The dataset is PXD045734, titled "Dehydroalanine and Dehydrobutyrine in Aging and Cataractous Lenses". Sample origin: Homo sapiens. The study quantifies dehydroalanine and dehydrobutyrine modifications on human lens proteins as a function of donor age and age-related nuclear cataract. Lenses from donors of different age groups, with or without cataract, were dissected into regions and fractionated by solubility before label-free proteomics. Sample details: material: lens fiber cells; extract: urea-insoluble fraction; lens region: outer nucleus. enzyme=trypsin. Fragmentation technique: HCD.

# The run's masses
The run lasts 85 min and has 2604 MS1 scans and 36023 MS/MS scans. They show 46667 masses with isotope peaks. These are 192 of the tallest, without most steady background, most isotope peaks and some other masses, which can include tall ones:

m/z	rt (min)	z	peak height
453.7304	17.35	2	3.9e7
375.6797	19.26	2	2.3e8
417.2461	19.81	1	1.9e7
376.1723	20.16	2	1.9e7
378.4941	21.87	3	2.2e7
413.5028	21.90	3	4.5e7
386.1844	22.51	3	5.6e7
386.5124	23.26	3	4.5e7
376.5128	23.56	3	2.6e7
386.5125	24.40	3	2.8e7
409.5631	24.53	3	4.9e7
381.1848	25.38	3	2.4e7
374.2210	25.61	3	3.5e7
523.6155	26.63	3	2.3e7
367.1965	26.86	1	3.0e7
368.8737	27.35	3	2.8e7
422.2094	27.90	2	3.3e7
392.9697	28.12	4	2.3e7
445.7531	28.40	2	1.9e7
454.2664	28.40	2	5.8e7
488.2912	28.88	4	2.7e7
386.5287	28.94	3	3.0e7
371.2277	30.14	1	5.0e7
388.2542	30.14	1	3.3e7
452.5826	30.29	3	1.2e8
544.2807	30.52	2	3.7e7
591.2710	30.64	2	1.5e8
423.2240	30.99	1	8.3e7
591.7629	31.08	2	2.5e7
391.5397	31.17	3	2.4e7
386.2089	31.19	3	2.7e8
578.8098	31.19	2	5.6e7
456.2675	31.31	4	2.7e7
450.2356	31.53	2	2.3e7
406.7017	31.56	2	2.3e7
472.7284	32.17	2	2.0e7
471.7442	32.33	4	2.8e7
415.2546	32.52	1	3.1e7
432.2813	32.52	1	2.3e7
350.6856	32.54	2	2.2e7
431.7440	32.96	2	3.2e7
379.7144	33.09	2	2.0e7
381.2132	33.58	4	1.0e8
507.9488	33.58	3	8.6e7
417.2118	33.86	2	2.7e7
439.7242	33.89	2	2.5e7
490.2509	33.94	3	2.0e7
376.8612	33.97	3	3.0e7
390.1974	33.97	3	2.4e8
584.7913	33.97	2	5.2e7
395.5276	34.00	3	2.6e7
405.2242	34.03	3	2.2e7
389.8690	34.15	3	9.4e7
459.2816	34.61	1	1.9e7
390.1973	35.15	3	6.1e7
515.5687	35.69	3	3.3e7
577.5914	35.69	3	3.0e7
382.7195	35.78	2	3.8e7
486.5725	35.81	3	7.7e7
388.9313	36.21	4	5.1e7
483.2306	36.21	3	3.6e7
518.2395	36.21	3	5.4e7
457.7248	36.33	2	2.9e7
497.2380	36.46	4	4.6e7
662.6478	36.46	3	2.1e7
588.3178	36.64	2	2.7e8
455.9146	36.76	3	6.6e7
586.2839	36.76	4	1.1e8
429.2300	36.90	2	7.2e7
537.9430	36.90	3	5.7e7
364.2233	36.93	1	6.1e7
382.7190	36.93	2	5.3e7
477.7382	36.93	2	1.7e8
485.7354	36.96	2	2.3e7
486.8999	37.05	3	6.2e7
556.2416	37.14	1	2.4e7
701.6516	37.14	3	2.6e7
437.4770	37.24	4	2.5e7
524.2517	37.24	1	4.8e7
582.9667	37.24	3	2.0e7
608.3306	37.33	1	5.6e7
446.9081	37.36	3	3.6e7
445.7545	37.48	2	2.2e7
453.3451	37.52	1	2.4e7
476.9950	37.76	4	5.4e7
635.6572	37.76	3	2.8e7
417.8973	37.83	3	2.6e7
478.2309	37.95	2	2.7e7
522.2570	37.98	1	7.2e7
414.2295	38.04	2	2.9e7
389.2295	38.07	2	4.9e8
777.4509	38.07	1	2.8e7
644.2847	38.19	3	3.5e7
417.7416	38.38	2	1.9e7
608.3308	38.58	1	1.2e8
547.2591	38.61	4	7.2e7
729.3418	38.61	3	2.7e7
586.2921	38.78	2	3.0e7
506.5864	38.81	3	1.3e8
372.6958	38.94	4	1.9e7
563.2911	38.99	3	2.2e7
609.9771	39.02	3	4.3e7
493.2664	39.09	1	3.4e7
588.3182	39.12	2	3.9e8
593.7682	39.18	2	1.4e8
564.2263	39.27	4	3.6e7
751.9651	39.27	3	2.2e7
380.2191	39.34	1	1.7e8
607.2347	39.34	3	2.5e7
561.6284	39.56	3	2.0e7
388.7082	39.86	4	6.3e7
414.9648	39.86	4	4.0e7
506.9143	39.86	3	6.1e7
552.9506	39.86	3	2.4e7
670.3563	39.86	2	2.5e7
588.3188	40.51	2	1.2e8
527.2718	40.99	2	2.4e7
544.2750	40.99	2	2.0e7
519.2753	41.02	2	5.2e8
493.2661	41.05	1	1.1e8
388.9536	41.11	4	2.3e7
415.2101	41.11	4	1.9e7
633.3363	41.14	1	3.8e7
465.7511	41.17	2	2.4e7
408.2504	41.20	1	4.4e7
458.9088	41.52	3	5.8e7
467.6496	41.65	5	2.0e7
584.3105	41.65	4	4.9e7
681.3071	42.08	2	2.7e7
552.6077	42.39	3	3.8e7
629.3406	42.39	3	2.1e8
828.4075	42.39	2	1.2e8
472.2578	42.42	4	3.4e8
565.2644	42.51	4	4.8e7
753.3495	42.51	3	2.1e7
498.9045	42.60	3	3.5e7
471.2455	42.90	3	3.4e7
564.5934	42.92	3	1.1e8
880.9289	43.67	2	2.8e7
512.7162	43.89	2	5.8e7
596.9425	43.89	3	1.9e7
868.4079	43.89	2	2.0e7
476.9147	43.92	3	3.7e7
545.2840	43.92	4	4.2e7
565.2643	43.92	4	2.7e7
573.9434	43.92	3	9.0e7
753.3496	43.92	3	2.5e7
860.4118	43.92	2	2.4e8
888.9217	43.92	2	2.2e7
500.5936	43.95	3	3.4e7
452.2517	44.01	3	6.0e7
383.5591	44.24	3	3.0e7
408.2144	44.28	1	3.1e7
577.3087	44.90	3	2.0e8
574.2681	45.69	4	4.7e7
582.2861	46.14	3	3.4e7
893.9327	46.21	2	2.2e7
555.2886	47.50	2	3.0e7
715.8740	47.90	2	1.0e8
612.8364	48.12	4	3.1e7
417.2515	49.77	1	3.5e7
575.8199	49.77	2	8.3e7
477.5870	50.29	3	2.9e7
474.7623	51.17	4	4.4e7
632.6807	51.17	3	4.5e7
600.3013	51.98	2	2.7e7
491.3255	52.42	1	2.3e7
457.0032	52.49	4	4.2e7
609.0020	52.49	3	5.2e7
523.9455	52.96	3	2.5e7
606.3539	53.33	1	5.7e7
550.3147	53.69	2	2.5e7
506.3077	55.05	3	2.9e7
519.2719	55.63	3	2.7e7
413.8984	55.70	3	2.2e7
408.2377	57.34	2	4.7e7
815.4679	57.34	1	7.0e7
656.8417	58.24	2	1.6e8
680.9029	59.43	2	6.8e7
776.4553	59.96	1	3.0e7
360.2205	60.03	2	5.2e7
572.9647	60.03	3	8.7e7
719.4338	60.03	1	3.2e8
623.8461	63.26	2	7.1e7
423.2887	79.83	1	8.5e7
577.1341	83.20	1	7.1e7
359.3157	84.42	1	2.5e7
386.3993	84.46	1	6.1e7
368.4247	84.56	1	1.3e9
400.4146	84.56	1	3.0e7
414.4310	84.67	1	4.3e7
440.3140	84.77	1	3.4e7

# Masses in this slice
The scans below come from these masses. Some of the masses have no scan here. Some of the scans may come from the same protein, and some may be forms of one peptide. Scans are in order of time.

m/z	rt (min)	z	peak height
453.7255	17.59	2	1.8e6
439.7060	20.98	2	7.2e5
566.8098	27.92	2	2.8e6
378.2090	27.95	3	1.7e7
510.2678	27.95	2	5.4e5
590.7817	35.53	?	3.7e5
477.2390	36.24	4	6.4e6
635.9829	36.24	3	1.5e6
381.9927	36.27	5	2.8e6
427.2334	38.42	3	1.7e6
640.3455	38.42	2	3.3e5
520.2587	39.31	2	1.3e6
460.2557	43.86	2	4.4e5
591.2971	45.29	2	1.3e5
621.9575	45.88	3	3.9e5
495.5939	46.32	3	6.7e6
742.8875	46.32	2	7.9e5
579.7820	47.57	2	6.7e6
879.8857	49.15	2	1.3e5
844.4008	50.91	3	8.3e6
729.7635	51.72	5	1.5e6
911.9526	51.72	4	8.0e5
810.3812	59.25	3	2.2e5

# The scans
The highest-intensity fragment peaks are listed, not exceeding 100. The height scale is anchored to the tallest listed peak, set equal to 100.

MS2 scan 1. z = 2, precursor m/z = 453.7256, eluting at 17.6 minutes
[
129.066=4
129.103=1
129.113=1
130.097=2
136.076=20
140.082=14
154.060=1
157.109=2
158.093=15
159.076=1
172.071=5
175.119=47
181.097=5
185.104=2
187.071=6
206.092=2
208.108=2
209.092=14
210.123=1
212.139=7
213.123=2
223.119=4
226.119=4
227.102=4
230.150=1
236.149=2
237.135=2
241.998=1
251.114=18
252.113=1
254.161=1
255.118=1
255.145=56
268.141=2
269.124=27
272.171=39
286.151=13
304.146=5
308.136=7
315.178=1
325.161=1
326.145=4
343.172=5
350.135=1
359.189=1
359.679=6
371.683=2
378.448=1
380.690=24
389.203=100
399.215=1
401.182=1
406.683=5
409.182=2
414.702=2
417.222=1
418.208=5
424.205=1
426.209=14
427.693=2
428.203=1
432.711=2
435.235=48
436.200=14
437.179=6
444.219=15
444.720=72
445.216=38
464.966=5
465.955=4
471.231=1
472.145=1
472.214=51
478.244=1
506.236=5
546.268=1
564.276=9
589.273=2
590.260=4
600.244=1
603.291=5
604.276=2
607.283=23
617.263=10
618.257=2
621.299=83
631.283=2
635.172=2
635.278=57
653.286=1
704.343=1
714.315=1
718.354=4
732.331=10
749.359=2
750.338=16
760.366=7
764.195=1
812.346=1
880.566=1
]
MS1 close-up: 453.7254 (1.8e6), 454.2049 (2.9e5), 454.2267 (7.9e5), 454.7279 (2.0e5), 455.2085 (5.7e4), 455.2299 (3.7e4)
Candidate: ERGEYPR
Confidence: 99%
Alternative assignments: none found
Assigned peaks: imm R = 129.113, imm Y = 136.076, y1-H2O+ = 157.109, y1-NH3+ = 158.093, internal GE-CO = 159.076, y1+ = 175.119, internal GE = 187.071, y2-H2O+ = 254.161, y2-NH3+ = 255.145, b2-H2O+ = 268.141, b2-NH3+ = 269.124, y2+ = 272.171, b2+ = 286.151, a3+ = 315.178, b3-H2O+ = 325.161, b3-NH3+ = 326.145, b3+ = 343.172, internal GEY = 350.135, y6-NH3++ = 380.690, y6++ = 389.203, y3-H2O+ = 417.222, y3-NH3+ = 418.208, y3+ = 435.235, a4+ = 444.219, parent-H2O++ = 444.720, parent-NH3++ = 445.216, b4+ = 472.214, internal RGEY = 506.236, y4-H2O+ = 546.268, y4+ = 564.276, y5-H2O+ = 603.291, y5-NH3+ = 604.276, a5+ = 607.283, b5-H2O+ = 617.263, b5-NH3+ = 618.257, y5+ = 621.299, b5+ = 635.278, b6-H2O+ = 714.315, b6+ = 732.331, y6-NH3+ = 760.366

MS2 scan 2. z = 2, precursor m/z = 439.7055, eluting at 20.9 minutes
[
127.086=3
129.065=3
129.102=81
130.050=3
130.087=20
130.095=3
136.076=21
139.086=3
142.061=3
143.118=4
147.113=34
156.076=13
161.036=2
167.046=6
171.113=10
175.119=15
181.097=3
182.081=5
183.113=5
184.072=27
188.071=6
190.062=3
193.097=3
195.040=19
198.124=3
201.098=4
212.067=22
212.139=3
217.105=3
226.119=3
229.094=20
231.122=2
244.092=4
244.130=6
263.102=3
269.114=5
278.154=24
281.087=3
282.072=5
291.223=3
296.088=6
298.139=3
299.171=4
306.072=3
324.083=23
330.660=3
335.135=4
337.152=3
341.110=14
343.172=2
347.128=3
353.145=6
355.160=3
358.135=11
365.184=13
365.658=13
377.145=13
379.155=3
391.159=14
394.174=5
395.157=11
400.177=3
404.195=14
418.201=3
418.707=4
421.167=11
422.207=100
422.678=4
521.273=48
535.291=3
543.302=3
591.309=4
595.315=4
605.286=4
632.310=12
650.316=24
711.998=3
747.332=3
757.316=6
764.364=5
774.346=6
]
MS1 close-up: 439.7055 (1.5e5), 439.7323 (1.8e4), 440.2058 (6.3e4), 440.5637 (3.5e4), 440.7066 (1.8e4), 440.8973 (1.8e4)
Candidate: NNEVGSMK
Confidence: 99%
Alternative assignments: none found
Assigned peaks: y1-H2O+ = 129.102, y1-NH3+ = 130.087, y1+ = 147.113, a2+ = 201.098, b2-NH3+ = 212.067, internal VGS-H2O = 226.119, b2+ = 229.094, internal NE = 244.092, internal VGS = 244.130, y2+ = 278.154, b3-NH3+ = 341.110, b3+ = 358.135, y3+ = 365.184, y4-H2O+ = 404.195, y4+ = 422.207, y5+ = 521.273, y6-H2O+ = 632.310, y6+ = 650.316, y7-NH3+ = 747.332, y7+ = 764.364

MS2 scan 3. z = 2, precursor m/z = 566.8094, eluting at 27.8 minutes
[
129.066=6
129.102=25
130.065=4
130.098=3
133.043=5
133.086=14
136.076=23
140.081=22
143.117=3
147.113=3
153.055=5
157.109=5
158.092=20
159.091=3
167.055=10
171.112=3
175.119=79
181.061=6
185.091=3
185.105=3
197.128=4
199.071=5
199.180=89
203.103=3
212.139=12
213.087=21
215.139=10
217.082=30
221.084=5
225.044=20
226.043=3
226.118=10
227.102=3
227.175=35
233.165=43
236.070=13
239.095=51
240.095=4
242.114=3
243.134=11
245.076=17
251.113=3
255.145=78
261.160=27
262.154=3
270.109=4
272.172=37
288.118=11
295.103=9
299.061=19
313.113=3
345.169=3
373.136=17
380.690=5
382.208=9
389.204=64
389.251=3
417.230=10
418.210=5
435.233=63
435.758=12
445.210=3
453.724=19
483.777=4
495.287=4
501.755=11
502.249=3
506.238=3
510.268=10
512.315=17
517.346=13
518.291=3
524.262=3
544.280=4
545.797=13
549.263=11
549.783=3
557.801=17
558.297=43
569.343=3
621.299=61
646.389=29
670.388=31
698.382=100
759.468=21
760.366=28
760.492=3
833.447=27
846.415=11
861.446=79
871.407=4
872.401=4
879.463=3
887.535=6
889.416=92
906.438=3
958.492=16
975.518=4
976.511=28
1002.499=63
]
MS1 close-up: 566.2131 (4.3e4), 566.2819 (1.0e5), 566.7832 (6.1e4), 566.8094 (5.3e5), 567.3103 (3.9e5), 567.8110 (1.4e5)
Relative to scan 1, this peptide measures about 226.17 Da heavier. The peaks in common include scan 1's y1+, y2+, y3+, y5+ and y6++. Moved by the same mass: scan 1's b2+ to 512.315 (b4+ here), b3+ to 569.343 (b5+ here), b4+ to 698.382 (b6+ here), b5+ to 861.446 (b7+ here), b6+ to 958.492 (b8+ here).
Candidate: ILERGEYPR
Confidence: 99%
Alternative assignments: none found
Assigned peaks: imm Y = 136.076, y1-H2O+ = 157.109, y1-NH3+ = 158.092, y1+ = 175.119, a2+ = 199.180, internal LE-CO = 215.139, b2+ = 227.175, internal LE = 243.134, y2-NH3+ = 255.145, y2+ = 272.172, y6-NH3++ = 380.690, y6++ = 389.204, y3-NH3+ = 418.210, y3+ = 435.233, y7-NH3++ = 445.210, y7++ = 453.724, b4-NH3+ = 495.287, y8-NH3++ = 501.755, internal RGEY = 506.238, y8++ = 510.268, b4+ = 512.315, parent-H2O++ = 557.801, parent-NH3++ = 558.297, b5+ = 569.343, y5+ = 621.299, a6+ = 670.388, b6+ = 698.382, a7+ = 833.447, b7+ = 861.446, y7-NH3+ = 889.416, y7+ = 906.438, b8+ = 958.492, y8-NH3+ = 1002.499

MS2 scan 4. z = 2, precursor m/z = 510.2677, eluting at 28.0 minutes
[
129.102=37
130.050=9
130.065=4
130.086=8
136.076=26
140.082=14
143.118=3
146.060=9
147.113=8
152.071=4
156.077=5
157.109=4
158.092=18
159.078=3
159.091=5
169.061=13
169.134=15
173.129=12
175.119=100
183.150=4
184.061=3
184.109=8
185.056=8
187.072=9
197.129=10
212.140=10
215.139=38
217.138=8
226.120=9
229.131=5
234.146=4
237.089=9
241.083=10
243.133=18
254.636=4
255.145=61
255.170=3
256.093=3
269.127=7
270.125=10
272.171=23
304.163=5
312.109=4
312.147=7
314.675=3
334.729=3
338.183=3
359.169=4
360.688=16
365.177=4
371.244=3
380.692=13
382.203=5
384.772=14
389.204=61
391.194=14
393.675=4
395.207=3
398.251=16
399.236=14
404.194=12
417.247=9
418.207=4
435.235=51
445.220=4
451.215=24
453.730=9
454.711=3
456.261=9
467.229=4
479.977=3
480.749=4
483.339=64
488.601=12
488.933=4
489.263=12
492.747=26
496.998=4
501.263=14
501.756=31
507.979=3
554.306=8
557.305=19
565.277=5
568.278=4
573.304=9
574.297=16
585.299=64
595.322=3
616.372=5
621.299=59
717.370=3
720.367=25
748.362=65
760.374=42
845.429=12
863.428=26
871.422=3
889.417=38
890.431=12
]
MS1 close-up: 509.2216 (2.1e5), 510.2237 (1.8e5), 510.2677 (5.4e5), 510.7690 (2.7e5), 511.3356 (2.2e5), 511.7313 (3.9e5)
Compared with scan 3, this peptide measures about 113.08 Da lighter. The two peak together, so the shorter may have broken off the longer in the ion source. The peaks in common include that scan's y1+, y2+, y3+, y5+, y6++ and y7++. Shifted by that mass: that scan's b4+ to 399.236 (b3+ here), b5+ to 456.261 (b4+ here), b6+ to 585.299 (b5+ here), b7+ to 748.362 (b6+ here).
Candidate: LERGEYPR
Confidence: 99%
Alternative assignments: none found
Assigned peaks: imm Y = 136.076, y1-H2O+ = 157.109, y1-NH3+ = 158.092, internal GE-CO = 159.078, internal GE-H2O = 169.061, y1+ = 175.119, internal GE = 187.072, a2+ = 215.139, b2+ = 243.133, y2-NH3+ = 255.145, y2+ = 272.171, a3+ = 371.244, y6-NH3++ = 380.692, y6++ = 389.204, b3+ = 399.236, y3-NH3+ = 418.207, y3+ = 435.235, y7++ = 453.730, b4+ = 456.261, parent-H2O++ = 501.263, parent-NH3++ = 501.756, a5+ = 557.305, b5-NH3+ = 568.278, b5+ = 585.299, y5+ = 621.299, a6+ = 720.367, b6+ = 748.362, y6-NH3+ = 760.374, y7-NH3+ = 889.417

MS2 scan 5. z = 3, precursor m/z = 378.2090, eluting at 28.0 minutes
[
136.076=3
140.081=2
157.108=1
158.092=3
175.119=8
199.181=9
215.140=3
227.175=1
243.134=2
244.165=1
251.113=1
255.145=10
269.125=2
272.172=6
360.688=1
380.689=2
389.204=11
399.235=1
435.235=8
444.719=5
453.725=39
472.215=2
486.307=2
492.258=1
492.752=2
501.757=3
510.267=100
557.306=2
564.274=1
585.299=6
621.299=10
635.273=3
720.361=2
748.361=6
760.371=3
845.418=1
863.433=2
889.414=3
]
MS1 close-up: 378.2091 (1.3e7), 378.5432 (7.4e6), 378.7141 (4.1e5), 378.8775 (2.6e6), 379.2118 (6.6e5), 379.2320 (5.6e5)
Same neutral mass as scan 3, at another charge and at about the same time. Recurring here: that scan's b2+, y1+, y2+, y3+, y5+, y6++, y7++ and y8++.
Candidate: ILERGEYPR
Confidence: 99%
Alternative assignments: none found
Assigned peaks: imm Y = 136.076, y1-H2O+ = 157.108, y1-NH3+ = 158.092, y1+ = 175.119, a2+ = 199.181, internal LE-CO = 215.140, b2+ = 227.175, internal LE = 243.134, y2-NH3+ = 255.145, y2+ = 272.172, y6-NH3++ = 380.689, y6++ = 389.204, internal LER = 399.235, y3+ = 435.235, y7-H2O++ = 444.719, y7++ = 453.725, internal ERGE = 472.215, y8-NH3++ = 501.757, y8++ = 510.267, y4+ = 564.274, y5+ = 621.299, y6-NH3+ = 760.371, y7-NH3+ = 889.414

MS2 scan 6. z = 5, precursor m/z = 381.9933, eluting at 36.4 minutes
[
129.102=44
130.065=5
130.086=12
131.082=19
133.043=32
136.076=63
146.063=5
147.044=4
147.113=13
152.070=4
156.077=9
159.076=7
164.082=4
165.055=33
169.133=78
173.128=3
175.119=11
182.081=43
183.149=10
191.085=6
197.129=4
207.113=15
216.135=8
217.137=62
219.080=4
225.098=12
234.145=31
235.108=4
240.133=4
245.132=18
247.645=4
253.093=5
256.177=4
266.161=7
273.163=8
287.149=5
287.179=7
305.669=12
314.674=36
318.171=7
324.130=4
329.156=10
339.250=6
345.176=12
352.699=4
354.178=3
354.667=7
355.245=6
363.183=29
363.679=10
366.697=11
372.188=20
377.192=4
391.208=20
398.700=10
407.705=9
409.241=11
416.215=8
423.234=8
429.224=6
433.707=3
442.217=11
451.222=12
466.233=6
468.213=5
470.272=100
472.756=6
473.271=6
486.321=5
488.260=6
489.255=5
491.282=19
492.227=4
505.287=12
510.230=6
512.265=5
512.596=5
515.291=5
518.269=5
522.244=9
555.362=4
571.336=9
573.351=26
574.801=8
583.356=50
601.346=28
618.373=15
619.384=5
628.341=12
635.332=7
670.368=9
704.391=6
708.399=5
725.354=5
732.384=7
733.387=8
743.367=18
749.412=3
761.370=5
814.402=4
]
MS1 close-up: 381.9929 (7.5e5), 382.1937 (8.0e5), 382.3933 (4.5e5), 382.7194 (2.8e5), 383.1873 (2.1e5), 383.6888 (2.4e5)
Candidate: LMSFRPIC[+57.0215]SAN[+0.9840]HKESK
Confidence: 99%
Alternative assignments: none found
Assigned peaks: y1-H2O+ = 129.102, y1-NH3+ = 130.086, imm C(cam) = 133.043, y1+ = 147.113, y2-H2O+ = 216.135, a2+ = 217.137, y2+ = 234.145, b2+ = 245.132, y5-H2O++ = 305.669, y5++ = 314.674, b5++ = 318.171, internal AN[+0.9840]H = 324.130, y3-H2O+ = 345.176, y3+ = 363.183, b6++ = 366.697, y6++ = 372.188, internal SFR = 391.208, y7-H2O++ = 398.700, y7++ = 407.705, b7++ = 423.234, y8-H2O++ = 442.217, y8++ = 451.222, y4-H2O+ = 473.271, internal SFRP = 488.260, y4+ = 491.282, internal N[+0.9840]HKE = 510.230, y5+ = 628.341, b5+ = 635.332, a6+ = 704.391, y6-H2O+ = 725.354, b6+ = 732.384, y6+ = 743.367, y7+ = 814.402

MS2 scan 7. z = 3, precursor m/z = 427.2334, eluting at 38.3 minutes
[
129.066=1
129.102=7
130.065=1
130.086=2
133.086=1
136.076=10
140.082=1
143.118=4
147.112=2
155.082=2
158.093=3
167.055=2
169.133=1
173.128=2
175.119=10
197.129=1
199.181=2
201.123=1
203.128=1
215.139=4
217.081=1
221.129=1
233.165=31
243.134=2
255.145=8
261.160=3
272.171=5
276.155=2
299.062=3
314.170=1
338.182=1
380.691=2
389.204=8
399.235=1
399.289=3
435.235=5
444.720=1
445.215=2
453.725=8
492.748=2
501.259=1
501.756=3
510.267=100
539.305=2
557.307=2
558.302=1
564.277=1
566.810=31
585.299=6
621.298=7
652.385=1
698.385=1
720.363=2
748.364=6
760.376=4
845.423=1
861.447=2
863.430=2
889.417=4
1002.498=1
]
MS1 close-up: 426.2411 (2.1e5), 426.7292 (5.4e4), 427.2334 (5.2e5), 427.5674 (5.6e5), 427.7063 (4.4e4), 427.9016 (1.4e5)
Compared with scan 5, the neutral mass is about 147.07 Da heavier. Shared peaks include that scan's y1+, y2+, y3+, y4+, y5+, y6++, y7++ and y8++.
Candidate: FILERGEYPR
Confidence: 99%
Alternative assignments: none found
Assigned peaks: imm Y = 136.076, y1-NH3+ = 158.093, y1+ = 175.119, internal LE-CO = 215.139, a2+ = 233.165, internal LE = 243.134, y2-NH3+ = 255.145, b2+ = 261.160, y2+ = 272.171, y6-NH3++ = 380.691, y6++ = 389.204, internal LER = 399.235, y3+ = 435.235, y7-H2O++ = 444.720, y7-NH3++ = 445.215, y7++ = 453.725, y8-H2O++ = 501.259, y8-NH3++ = 501.756, y8++ = 510.267, y4+ = 564.277, y9++ = 566.810, y5+ = 621.298, y6-NH3+ = 760.376, y7-NH3+ = 889.417, y8-NH3+ = 1002.498

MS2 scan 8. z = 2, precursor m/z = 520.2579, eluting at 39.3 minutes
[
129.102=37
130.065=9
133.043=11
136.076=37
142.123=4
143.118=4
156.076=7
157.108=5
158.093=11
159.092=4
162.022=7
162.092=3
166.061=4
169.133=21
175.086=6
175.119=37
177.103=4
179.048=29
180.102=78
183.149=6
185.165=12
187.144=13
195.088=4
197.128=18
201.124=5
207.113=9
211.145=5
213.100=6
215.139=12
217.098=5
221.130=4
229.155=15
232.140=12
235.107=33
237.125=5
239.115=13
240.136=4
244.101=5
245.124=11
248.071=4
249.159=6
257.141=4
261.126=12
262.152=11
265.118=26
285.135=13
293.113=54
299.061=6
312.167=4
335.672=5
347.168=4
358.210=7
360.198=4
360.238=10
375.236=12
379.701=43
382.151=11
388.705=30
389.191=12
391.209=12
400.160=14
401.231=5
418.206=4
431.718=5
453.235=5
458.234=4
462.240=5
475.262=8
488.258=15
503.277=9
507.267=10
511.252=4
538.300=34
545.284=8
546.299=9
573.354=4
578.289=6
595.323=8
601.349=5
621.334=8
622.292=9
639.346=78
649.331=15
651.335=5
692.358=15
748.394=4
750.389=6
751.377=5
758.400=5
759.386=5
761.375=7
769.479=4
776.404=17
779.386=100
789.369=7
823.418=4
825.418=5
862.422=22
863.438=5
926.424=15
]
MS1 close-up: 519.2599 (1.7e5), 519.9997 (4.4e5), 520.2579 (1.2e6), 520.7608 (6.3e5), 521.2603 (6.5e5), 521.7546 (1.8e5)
Candidate: LM[+15.9949]SFRPIC[+57.0215]
Confidence: 99%
Alternative assignments: none found
Assigned peaks: imm C(cam) = 133.043, y1+ = 179.048, b2-CH4SO+ = 197.128, b2+ = 261.126, y3+ = 389.191, parent-CH4SO++ = 488.258, parent-H2O++ = 511.252, y4+ = 545.284, b5+ = 651.335, y5+ = 692.358, b6+ = 748.394, y6-H2O+ = 761.375, y6+ = 779.386, y7-CH4SO+ = 862.422, y7+ = 926.424

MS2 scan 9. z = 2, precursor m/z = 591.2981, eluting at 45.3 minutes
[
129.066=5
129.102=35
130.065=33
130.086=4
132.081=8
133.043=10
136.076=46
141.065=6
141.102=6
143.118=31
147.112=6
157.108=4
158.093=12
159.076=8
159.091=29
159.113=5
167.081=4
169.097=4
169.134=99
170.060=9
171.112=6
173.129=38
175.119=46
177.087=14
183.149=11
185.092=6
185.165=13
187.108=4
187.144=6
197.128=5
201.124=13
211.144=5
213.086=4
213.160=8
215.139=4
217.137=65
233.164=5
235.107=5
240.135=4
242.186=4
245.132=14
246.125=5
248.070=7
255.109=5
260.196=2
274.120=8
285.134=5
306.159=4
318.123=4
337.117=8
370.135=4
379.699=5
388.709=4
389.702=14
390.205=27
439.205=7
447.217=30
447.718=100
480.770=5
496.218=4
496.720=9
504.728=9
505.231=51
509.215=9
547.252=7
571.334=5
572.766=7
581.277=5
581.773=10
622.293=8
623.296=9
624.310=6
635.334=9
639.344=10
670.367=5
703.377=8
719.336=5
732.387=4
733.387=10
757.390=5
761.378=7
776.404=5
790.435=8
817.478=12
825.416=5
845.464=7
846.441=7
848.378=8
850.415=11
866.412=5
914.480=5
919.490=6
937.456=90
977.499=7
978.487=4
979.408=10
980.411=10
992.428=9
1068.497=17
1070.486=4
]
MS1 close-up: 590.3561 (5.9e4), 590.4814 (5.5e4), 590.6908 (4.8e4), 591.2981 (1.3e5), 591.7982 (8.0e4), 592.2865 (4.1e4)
Compared with scan 6, this peptide measures about 724.35 Da lighter. Shared peaks include that scan's b2+, b5+ and b6+.
Candidate: LMSFRPIC[+57.0215]SA
Confidence: 99%
Alternative assignments: none found
Assigned peaks: imm C(cam) = 133.043, y2-H2O+ = 159.076, y2+ = 177.087, a2+ = 217.137, b2+ = 245.132, y3+ = 337.117, y5+ = 547.252, b5+ = 635.334, b6+ = 732.387, a7+ = 817.478, b7+ = 845.464, y8+ = 937.456, y9+ = 1068.497

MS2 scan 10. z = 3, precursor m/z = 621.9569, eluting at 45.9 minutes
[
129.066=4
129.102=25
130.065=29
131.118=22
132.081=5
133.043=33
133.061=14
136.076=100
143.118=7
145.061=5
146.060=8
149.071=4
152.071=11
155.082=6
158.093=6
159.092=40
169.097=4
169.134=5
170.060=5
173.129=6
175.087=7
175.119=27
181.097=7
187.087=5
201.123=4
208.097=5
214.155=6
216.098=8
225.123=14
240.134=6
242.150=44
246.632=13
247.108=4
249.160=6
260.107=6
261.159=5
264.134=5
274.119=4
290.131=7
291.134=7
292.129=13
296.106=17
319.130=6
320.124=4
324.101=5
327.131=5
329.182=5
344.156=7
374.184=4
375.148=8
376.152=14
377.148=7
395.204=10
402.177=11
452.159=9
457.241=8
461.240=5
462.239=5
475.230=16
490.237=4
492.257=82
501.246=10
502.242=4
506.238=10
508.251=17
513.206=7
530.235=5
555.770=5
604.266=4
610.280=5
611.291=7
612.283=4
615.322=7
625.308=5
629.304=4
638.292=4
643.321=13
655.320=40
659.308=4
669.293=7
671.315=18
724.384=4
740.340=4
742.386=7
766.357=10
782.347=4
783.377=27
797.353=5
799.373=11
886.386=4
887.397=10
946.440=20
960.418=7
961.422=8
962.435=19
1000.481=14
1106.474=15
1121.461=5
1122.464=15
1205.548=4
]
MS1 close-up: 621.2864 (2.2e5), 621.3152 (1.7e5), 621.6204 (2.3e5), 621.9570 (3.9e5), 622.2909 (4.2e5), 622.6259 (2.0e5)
Candidate: no confident match

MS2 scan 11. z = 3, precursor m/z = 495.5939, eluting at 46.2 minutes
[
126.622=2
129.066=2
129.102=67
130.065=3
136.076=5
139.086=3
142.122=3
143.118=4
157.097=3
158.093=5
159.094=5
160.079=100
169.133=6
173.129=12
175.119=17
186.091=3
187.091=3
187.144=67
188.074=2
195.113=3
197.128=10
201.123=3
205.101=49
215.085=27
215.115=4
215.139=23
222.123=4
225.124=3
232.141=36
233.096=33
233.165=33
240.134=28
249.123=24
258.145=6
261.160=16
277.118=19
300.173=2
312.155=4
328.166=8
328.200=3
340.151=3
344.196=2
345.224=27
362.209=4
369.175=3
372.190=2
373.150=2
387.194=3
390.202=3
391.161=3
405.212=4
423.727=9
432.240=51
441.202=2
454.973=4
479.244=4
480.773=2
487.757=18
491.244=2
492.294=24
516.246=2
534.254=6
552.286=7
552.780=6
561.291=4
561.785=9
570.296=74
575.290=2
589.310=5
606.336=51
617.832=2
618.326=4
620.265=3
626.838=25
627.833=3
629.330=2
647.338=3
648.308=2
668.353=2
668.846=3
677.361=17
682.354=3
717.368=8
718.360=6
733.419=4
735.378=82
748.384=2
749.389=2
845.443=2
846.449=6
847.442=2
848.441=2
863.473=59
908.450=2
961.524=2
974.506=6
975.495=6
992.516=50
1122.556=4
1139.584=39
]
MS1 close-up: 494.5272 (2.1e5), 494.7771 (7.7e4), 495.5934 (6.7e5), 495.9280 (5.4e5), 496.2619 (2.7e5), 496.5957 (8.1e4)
Candidate: MTIFEKENFIGR
Confidence: 99%
Alternative assignments: none found
Assigned peaks: y1-NH3+ = 158.093, y1+ = 175.119, internal TI-CO = 187.144, internal TI-H2O = 197.128, a2+ = 205.101, b2-H2O+ = 215.085, y2-NH3+ = 215.115, internal TI = 215.139, y2+ = 232.141, b2+ = 233.096, internal IF-CO = 233.165, internal EK-H2O = 240.134, internal FE-CO = 249.123, internal EK = 258.145, internal IF = 261.160, internal FE = 277.118, b3-H2O+ = 328.166, y3-NH3+ = 328.200, internal TIF-H2O = 344.196, y3+ = 345.224, internal TIF = 362.209, internal KEN = 372.190, internal ENF-H2O = 373.150, internal IFE = 390.202, internal ENF = 391.161, internal FEK = 405.212, y7-NH3++ = 423.727, y7++ = 432.240, y8-H2O++ = 487.757, y4+ = 492.294, internal FEKE = 534.254, y9-H2O++ = 561.291, y9-NH3++ = 561.785, y9++ = 570.296, y5-NH3+ = 589.310, y5+ = 606.336, y10-H2O++ = 617.832, y10-NH3++ = 618.326, y10++ = 626.838, y11-H2O++ = 668.353, y11-NH3++ = 668.846, y11++ = 677.361, y6-H2O+ = 717.368, y6+ = 735.378, y7-NH3+ = 846.449, y7+ = 863.473, y8-H2O+ = 974.506, y8-NH3+ = 975.495, y8+ = 992.516, y9-NH3+ = 1122.556, y9+ = 1139.584

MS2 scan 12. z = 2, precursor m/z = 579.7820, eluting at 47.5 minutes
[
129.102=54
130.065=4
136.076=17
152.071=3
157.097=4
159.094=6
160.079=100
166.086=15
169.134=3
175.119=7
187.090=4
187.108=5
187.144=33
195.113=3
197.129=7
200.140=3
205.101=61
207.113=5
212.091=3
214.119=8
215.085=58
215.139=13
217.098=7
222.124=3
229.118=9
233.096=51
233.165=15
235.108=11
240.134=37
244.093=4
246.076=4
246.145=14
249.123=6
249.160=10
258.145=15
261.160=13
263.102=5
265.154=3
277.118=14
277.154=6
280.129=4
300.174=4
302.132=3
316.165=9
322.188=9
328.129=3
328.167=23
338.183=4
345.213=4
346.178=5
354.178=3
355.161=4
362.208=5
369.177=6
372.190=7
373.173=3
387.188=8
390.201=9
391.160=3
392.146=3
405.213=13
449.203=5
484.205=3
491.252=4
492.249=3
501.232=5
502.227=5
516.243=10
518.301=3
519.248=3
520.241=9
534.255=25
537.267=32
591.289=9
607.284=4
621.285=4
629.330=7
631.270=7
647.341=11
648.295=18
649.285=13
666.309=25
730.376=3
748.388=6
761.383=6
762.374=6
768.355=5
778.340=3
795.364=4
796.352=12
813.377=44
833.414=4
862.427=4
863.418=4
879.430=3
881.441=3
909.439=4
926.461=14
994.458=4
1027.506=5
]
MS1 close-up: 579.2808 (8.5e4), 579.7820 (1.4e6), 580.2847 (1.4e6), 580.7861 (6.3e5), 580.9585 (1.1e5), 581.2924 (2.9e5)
Relative to scan 11, the neutral mass is about 326.21 Da lighter. The peaks in common include scan 11's b2+. Moved by the same mass: that scan's y4+ to 166.086 (y1+ here), y5+ to 280.129 (y2+ here), y7+ to 537.267 (y4+ here), y8+ to 666.309 (y5+ here), y9+ to 813.377 (y6+ here).
Candidate: MTIFEKENF
Confidence: 99%
Alternative assignments: none found
Assigned peaks: y1+ = 166.086, a2+ = 205.101, b2-H2O+ = 215.085, b2+ = 233.096, y2-NH3+ = 263.102, y2+ = 280.129, b3-H2O+ = 328.167, b3+ = 346.178, internal KEN-H2O = 354.178, internal TIF = 362.208, internal EKE-H2O = 369.177, internal KEN = 372.190, internal EKE = 387.188, internal IFE = 390.201, y3-H2O+ = 391.160, y3-NH3+ = 392.146, internal FEK = 405.213, internal TIFE = 491.252, internal EKEN = 501.232, internal IFEK = 518.301, y4-NH3+ = 520.241, internal FEKE = 534.255, y4+ = 537.267, y5-H2O+ = 648.295, y5-NH3+ = 649.285, y5+ = 666.309, y6-H2O+ = 795.364, y6-NH3+ = 796.352, y6+ = 813.377, b7+ = 879.430, y7-NH3+ = 909.439, y7+ = 926.461, y8+ = 1027.506

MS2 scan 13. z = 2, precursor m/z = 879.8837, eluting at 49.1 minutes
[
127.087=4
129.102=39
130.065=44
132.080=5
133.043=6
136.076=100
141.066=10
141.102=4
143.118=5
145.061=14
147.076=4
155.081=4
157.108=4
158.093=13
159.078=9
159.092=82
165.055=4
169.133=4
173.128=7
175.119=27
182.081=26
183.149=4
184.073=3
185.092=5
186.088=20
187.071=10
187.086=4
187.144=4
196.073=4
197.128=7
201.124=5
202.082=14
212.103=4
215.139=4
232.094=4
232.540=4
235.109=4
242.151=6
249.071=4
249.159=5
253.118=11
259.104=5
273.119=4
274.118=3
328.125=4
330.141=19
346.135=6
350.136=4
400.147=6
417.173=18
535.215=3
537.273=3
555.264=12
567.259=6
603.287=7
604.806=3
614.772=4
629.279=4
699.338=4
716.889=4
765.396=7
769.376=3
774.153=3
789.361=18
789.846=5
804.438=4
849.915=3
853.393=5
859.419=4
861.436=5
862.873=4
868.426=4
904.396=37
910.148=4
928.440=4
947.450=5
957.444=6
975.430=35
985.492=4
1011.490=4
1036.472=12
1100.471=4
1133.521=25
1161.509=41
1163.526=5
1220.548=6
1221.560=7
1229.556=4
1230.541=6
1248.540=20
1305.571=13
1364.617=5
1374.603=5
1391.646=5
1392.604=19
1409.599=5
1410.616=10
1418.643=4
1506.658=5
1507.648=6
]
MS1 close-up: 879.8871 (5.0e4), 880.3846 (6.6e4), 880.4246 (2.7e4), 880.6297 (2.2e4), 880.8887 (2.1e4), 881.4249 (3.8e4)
Candidate: GEYPRWDAWSGSNAY
Confidence: 99%
Alternative assignments: none found
Assigned peaks: imm Y = 136.076, internal SG = 145.061, internal NA-CO = 158.093, a2+ = 159.078, imm W = 159.092, y1+ = 182.081, internal SN-H2O = 184.073, internal NA = 186.088, b2+ = 187.071, internal SN = 202.082, internal SGS = 232.094, y2-H2O+ = 235.109, y2+ = 253.118, internal GSN = 259.104, internal SNA = 273.119, internal WS = 274.118, internal GSNA = 330.141, internal SGSN = 346.135, b3+ = 350.136, internal PRWD = 555.264, b5+ = 603.287, b6+ = 789.361, b7+ = 904.396, b8+ = 975.430, a9+ = 1133.521, b9+ = 1161.509, a10+ = 1220.548, a10+ M+1 = 1221.560, b10-H2O+ = 1230.541, b10+ = 1248.540, b11+ = 1305.571, b12+ = 1392.604

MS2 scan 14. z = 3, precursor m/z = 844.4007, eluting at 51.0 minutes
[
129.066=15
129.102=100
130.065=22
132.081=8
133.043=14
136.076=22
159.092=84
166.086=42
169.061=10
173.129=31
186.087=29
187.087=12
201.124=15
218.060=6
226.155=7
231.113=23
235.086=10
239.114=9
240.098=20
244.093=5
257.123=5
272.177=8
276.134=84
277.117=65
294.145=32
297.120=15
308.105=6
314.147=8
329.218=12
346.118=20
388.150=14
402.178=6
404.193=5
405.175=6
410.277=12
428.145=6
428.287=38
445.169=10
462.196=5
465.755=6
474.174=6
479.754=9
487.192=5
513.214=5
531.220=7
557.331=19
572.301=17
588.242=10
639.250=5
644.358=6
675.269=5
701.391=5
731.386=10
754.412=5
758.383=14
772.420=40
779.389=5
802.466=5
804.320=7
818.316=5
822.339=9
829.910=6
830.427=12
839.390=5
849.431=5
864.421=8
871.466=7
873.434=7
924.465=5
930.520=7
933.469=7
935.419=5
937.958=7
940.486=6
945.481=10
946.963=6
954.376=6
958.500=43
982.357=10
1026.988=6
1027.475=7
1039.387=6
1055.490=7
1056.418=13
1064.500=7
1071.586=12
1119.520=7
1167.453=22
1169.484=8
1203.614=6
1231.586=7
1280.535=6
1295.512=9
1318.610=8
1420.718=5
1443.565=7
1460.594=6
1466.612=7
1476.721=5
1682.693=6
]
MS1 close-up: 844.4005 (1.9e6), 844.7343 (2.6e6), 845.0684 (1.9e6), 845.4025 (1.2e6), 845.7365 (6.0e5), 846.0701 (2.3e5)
Candidate: SLKVESGAWIGYEHTSFC[+57.0215]GQQF
Confidence: 99%
Alternative assignments: none found
Assigned peaks: internal GA = 129.066, imm C(cam) = 133.043, imm Y = 136.076, imm W = 159.092, y1+ = 166.086, a2+ = 173.129, internal GQ = 186.087, b2+ = 201.124, internal C[+57.0215]G = 218.060, internal HT = 239.114, internal QQ = 257.123, y2-H2O+ = 276.134, y2-NH3+ = 277.117, y2+ = 294.145, internal FC[+57.0215] = 308.105, internal GQQ = 314.147, b3+ = 329.218, internal C[+57.0215]GQ = 346.118, internal SGAW = 402.178, y3-H2O+ = 404.193, y3-NH3+ = 405.175, b4-H2O+ = 410.277, b4+ = 428.287, y4-NH3+ = 462.196, internal C[+57.0215]GQQ = 474.174, b9++ = 479.754, internal GYEH = 487.192, internal YEHT = 531.220, b5+ = 557.331, y5+ = 639.250, b6+ = 644.358, b8-H2O+ = 754.412, b8+ = 772.420, b14++ = 779.389, b15++ = 829.910, b16-H2O++ = 864.421, b16++ = 873.434, b17-H2O++ = 937.958, b9-H2O+ = 940.486, b17++ = 946.963, b9+ = 958.500, b18++ = 1026.988, b19++ = 1055.490, b10+ = 1071.586, b20++ = 1119.520, b13+ = 1420.718, y12-NH3+ = 1443.565, y12+ = 1460.594

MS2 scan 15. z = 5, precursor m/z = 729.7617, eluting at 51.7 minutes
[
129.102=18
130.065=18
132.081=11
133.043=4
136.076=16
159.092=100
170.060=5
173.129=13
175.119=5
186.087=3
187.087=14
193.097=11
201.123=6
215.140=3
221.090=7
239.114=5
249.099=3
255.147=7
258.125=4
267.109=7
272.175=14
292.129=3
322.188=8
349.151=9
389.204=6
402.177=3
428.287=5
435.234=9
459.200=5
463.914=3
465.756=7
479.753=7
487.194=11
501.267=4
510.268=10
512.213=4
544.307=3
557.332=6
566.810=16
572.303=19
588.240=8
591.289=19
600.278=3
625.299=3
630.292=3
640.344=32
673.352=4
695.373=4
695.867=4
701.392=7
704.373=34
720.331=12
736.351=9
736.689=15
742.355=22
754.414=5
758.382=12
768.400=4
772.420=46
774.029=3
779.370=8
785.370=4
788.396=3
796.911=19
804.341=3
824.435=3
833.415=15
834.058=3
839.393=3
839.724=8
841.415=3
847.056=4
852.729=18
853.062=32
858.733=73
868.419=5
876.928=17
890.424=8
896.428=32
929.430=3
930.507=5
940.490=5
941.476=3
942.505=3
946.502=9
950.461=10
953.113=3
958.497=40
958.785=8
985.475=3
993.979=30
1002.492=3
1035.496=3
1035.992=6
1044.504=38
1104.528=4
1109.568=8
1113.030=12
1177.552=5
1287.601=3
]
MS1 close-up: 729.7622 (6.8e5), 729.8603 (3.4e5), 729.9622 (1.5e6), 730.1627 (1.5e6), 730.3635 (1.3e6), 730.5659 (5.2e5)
Compared with scan 14, the neutral mass is about 1113.59 Da heavier. Recurring here: scan 14's b2+, b4+, b5+, b8+, b9+ and b9++.
Candidate: SLKVESGAWIGYEHTSFC[+57.0215]GQQFILERGEYPR
Confidence: 99%
Alternative assignments: none found
Assigned peaks: imm C(cam) = 133.043, imm Y = 136.076, imm W = 159.092, a2+ = 173.129, y1+ = 175.119, internal GQ = 186.087, b2+ = 201.123, internal HT = 239.114, internal EH-H2O = 249.099, y2-NH3+ = 255.147, internal AW = 258.125, internal EH = 267.109, y2+ = 272.175, y6++ = 389.204, internal SGAW = 402.177, b4+ = 428.287, y3+ = 435.234, b9++ = 479.753, internal GYEH = 487.194, y8-H2O++ = 501.267, y8++ = 510.268, b5+ = 557.332, y9++ = 566.810, y10++ = 640.344, y11-H2O++ = 695.373, y11++ = 704.373, y18+++ = 742.355, b8-H2O+ = 754.414, y12++ = 768.400, b8+ = 772.420, y19+++ = 785.370, y13-NH3++ = 788.396, y13++ = 796.911, y20+++ = 839.724, y21+++ = 858.733, y14-NH3++ = 868.419, y14++ = 876.928, y22+++ = 896.428, a9+ = 930.507, b9-H2O+ = 940.490, b9-NH3+ = 941.476, y15++ = 950.461, b9+ = 958.497, y16++ = 993.979, y8-NH3+ = 1002.492, y17-H2O++ = 1035.496, y17-NH3++ = 1035.992, y17++ = 1044.504, y18-NH3++ = 1104.528, y18++ = 1113.030, y19++ = 1177.552, y21++ = 1287.601
Probable second peptide in the scan: GYQYLLEPGDFR, 2+, precursor 729.36. Ions: b2+ = 221.090, y2+ = 322.188, b3+ = 349.151, b4+ = 512.213, y5+ = 591.289, b5+ = 625.299, y6+ = 720.331, y7+ = 833.415, y8+ = 946.502, y9+ = 1109.568

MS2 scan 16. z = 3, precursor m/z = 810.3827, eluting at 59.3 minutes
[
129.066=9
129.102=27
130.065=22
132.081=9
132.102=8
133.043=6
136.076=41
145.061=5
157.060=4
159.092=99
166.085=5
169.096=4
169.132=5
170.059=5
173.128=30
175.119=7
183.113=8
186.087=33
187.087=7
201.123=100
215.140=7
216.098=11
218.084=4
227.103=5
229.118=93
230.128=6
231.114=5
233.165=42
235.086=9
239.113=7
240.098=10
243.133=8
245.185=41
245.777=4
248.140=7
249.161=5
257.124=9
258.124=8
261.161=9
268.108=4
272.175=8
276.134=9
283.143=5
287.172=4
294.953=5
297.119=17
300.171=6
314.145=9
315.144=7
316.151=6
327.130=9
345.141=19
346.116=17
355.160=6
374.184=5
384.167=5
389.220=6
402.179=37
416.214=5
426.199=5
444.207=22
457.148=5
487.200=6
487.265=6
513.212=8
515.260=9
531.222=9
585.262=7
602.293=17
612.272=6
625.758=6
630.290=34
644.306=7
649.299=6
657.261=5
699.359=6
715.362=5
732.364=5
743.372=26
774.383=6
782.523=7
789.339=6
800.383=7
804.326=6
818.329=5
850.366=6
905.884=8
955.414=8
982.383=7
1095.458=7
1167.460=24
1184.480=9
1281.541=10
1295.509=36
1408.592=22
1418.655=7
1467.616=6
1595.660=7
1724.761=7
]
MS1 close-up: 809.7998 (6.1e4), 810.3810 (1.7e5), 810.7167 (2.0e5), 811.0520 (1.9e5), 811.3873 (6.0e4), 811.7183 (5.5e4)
Candidate: VESGAWIGYEHTSFC[+57.0215]GQQFIL
Confidence: 99%
Alternative assignments: none found
Assigned peaks: y1+ = 132.102, imm C(cam) = 133.043, imm Y = 136.076, imm W = 159.092, a2+ = 201.123, internal SGA = 216.098, b2+ = 229.118, y2+ = 245.185, internal GQQ = 314.145, internal GAW = 315.144, b3+ = 316.151, internal ESGA = 345.141, internal C[+57.0215]GQ = 346.116, b4-H2O+ = 355.160, internal QFI = 389.220, internal SGAW = 402.179, a5+ = 416.214, b5-H2O+ = 426.199, b5+ = 444.207, internal YEHT = 531.222, a6+ = 602.293, b6-H2O+ = 612.272, b6+ = 630.290, b7+ = 743.372, b17++ = 955.414

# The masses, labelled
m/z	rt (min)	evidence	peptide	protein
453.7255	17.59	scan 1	ERGEYPR	CRYBA1
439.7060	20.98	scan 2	NNEVGSMK	CRYBA1
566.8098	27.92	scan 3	ILERGEYPR	CRYBA1
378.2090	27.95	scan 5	ILERGEYPR	CRYBA1
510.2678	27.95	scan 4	LERGEYPR	CRYBA1
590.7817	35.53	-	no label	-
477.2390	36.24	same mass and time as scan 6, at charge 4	LMSFRPIC[+57.0215]SAN[+0.9840]HKESK	CRYBA1
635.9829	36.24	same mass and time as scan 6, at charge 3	LMSFRPIC[+57.0215]SAN[+0.9840]HKESK	CRYBA1
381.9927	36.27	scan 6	LMSFRPIC[+57.0215]SAN[+0.9840]HKESK	CRYBA1
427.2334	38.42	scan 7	FILERGEYPR	CRYBA1
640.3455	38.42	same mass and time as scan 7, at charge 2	FILERGEYPR	CRYBA1
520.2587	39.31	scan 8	LM[+15.9949]SFRPIC[+57.0215]	CRYBA1
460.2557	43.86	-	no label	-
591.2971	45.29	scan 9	LMSFRPIC[+57.0215]SA	CRYBA1
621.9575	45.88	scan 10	no label	-
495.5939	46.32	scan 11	MTIFEKENFIGR	CRYBA1
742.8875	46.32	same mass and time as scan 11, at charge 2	MTIFEKENFIGR	CRYBA1
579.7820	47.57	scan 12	MTIFEKENF	CRYBA1
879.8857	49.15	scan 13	GEYPRWDAWSGSNAY	CRYBA1
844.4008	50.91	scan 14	SLKVESGAWIGYEHTSFC[+57.0215]GQQF	CRYBA1
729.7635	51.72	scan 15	SLKVESGAWIGYEHTSFC[+57.0215]GQQFILERGEYPR	CRYBA1
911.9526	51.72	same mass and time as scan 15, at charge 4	SLKVESGAWIGYEHTSFC[+57.0215]GQQFILERGEYPR	CRYBA1
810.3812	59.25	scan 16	VESGAWIGYEHTSFC[+57.0215]GQQFIL	CRYBA1

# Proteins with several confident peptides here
- Scans 1, 2, 3, 4, 5, 6, 7, 8, 9, 11, 12, 13, 14, 15 and 16: 14 peptides of Beta-crystallin A3 (CRYBA1, P05813). These scans cover residues 65-105, 110-137 and 155-162 of its 215 residues.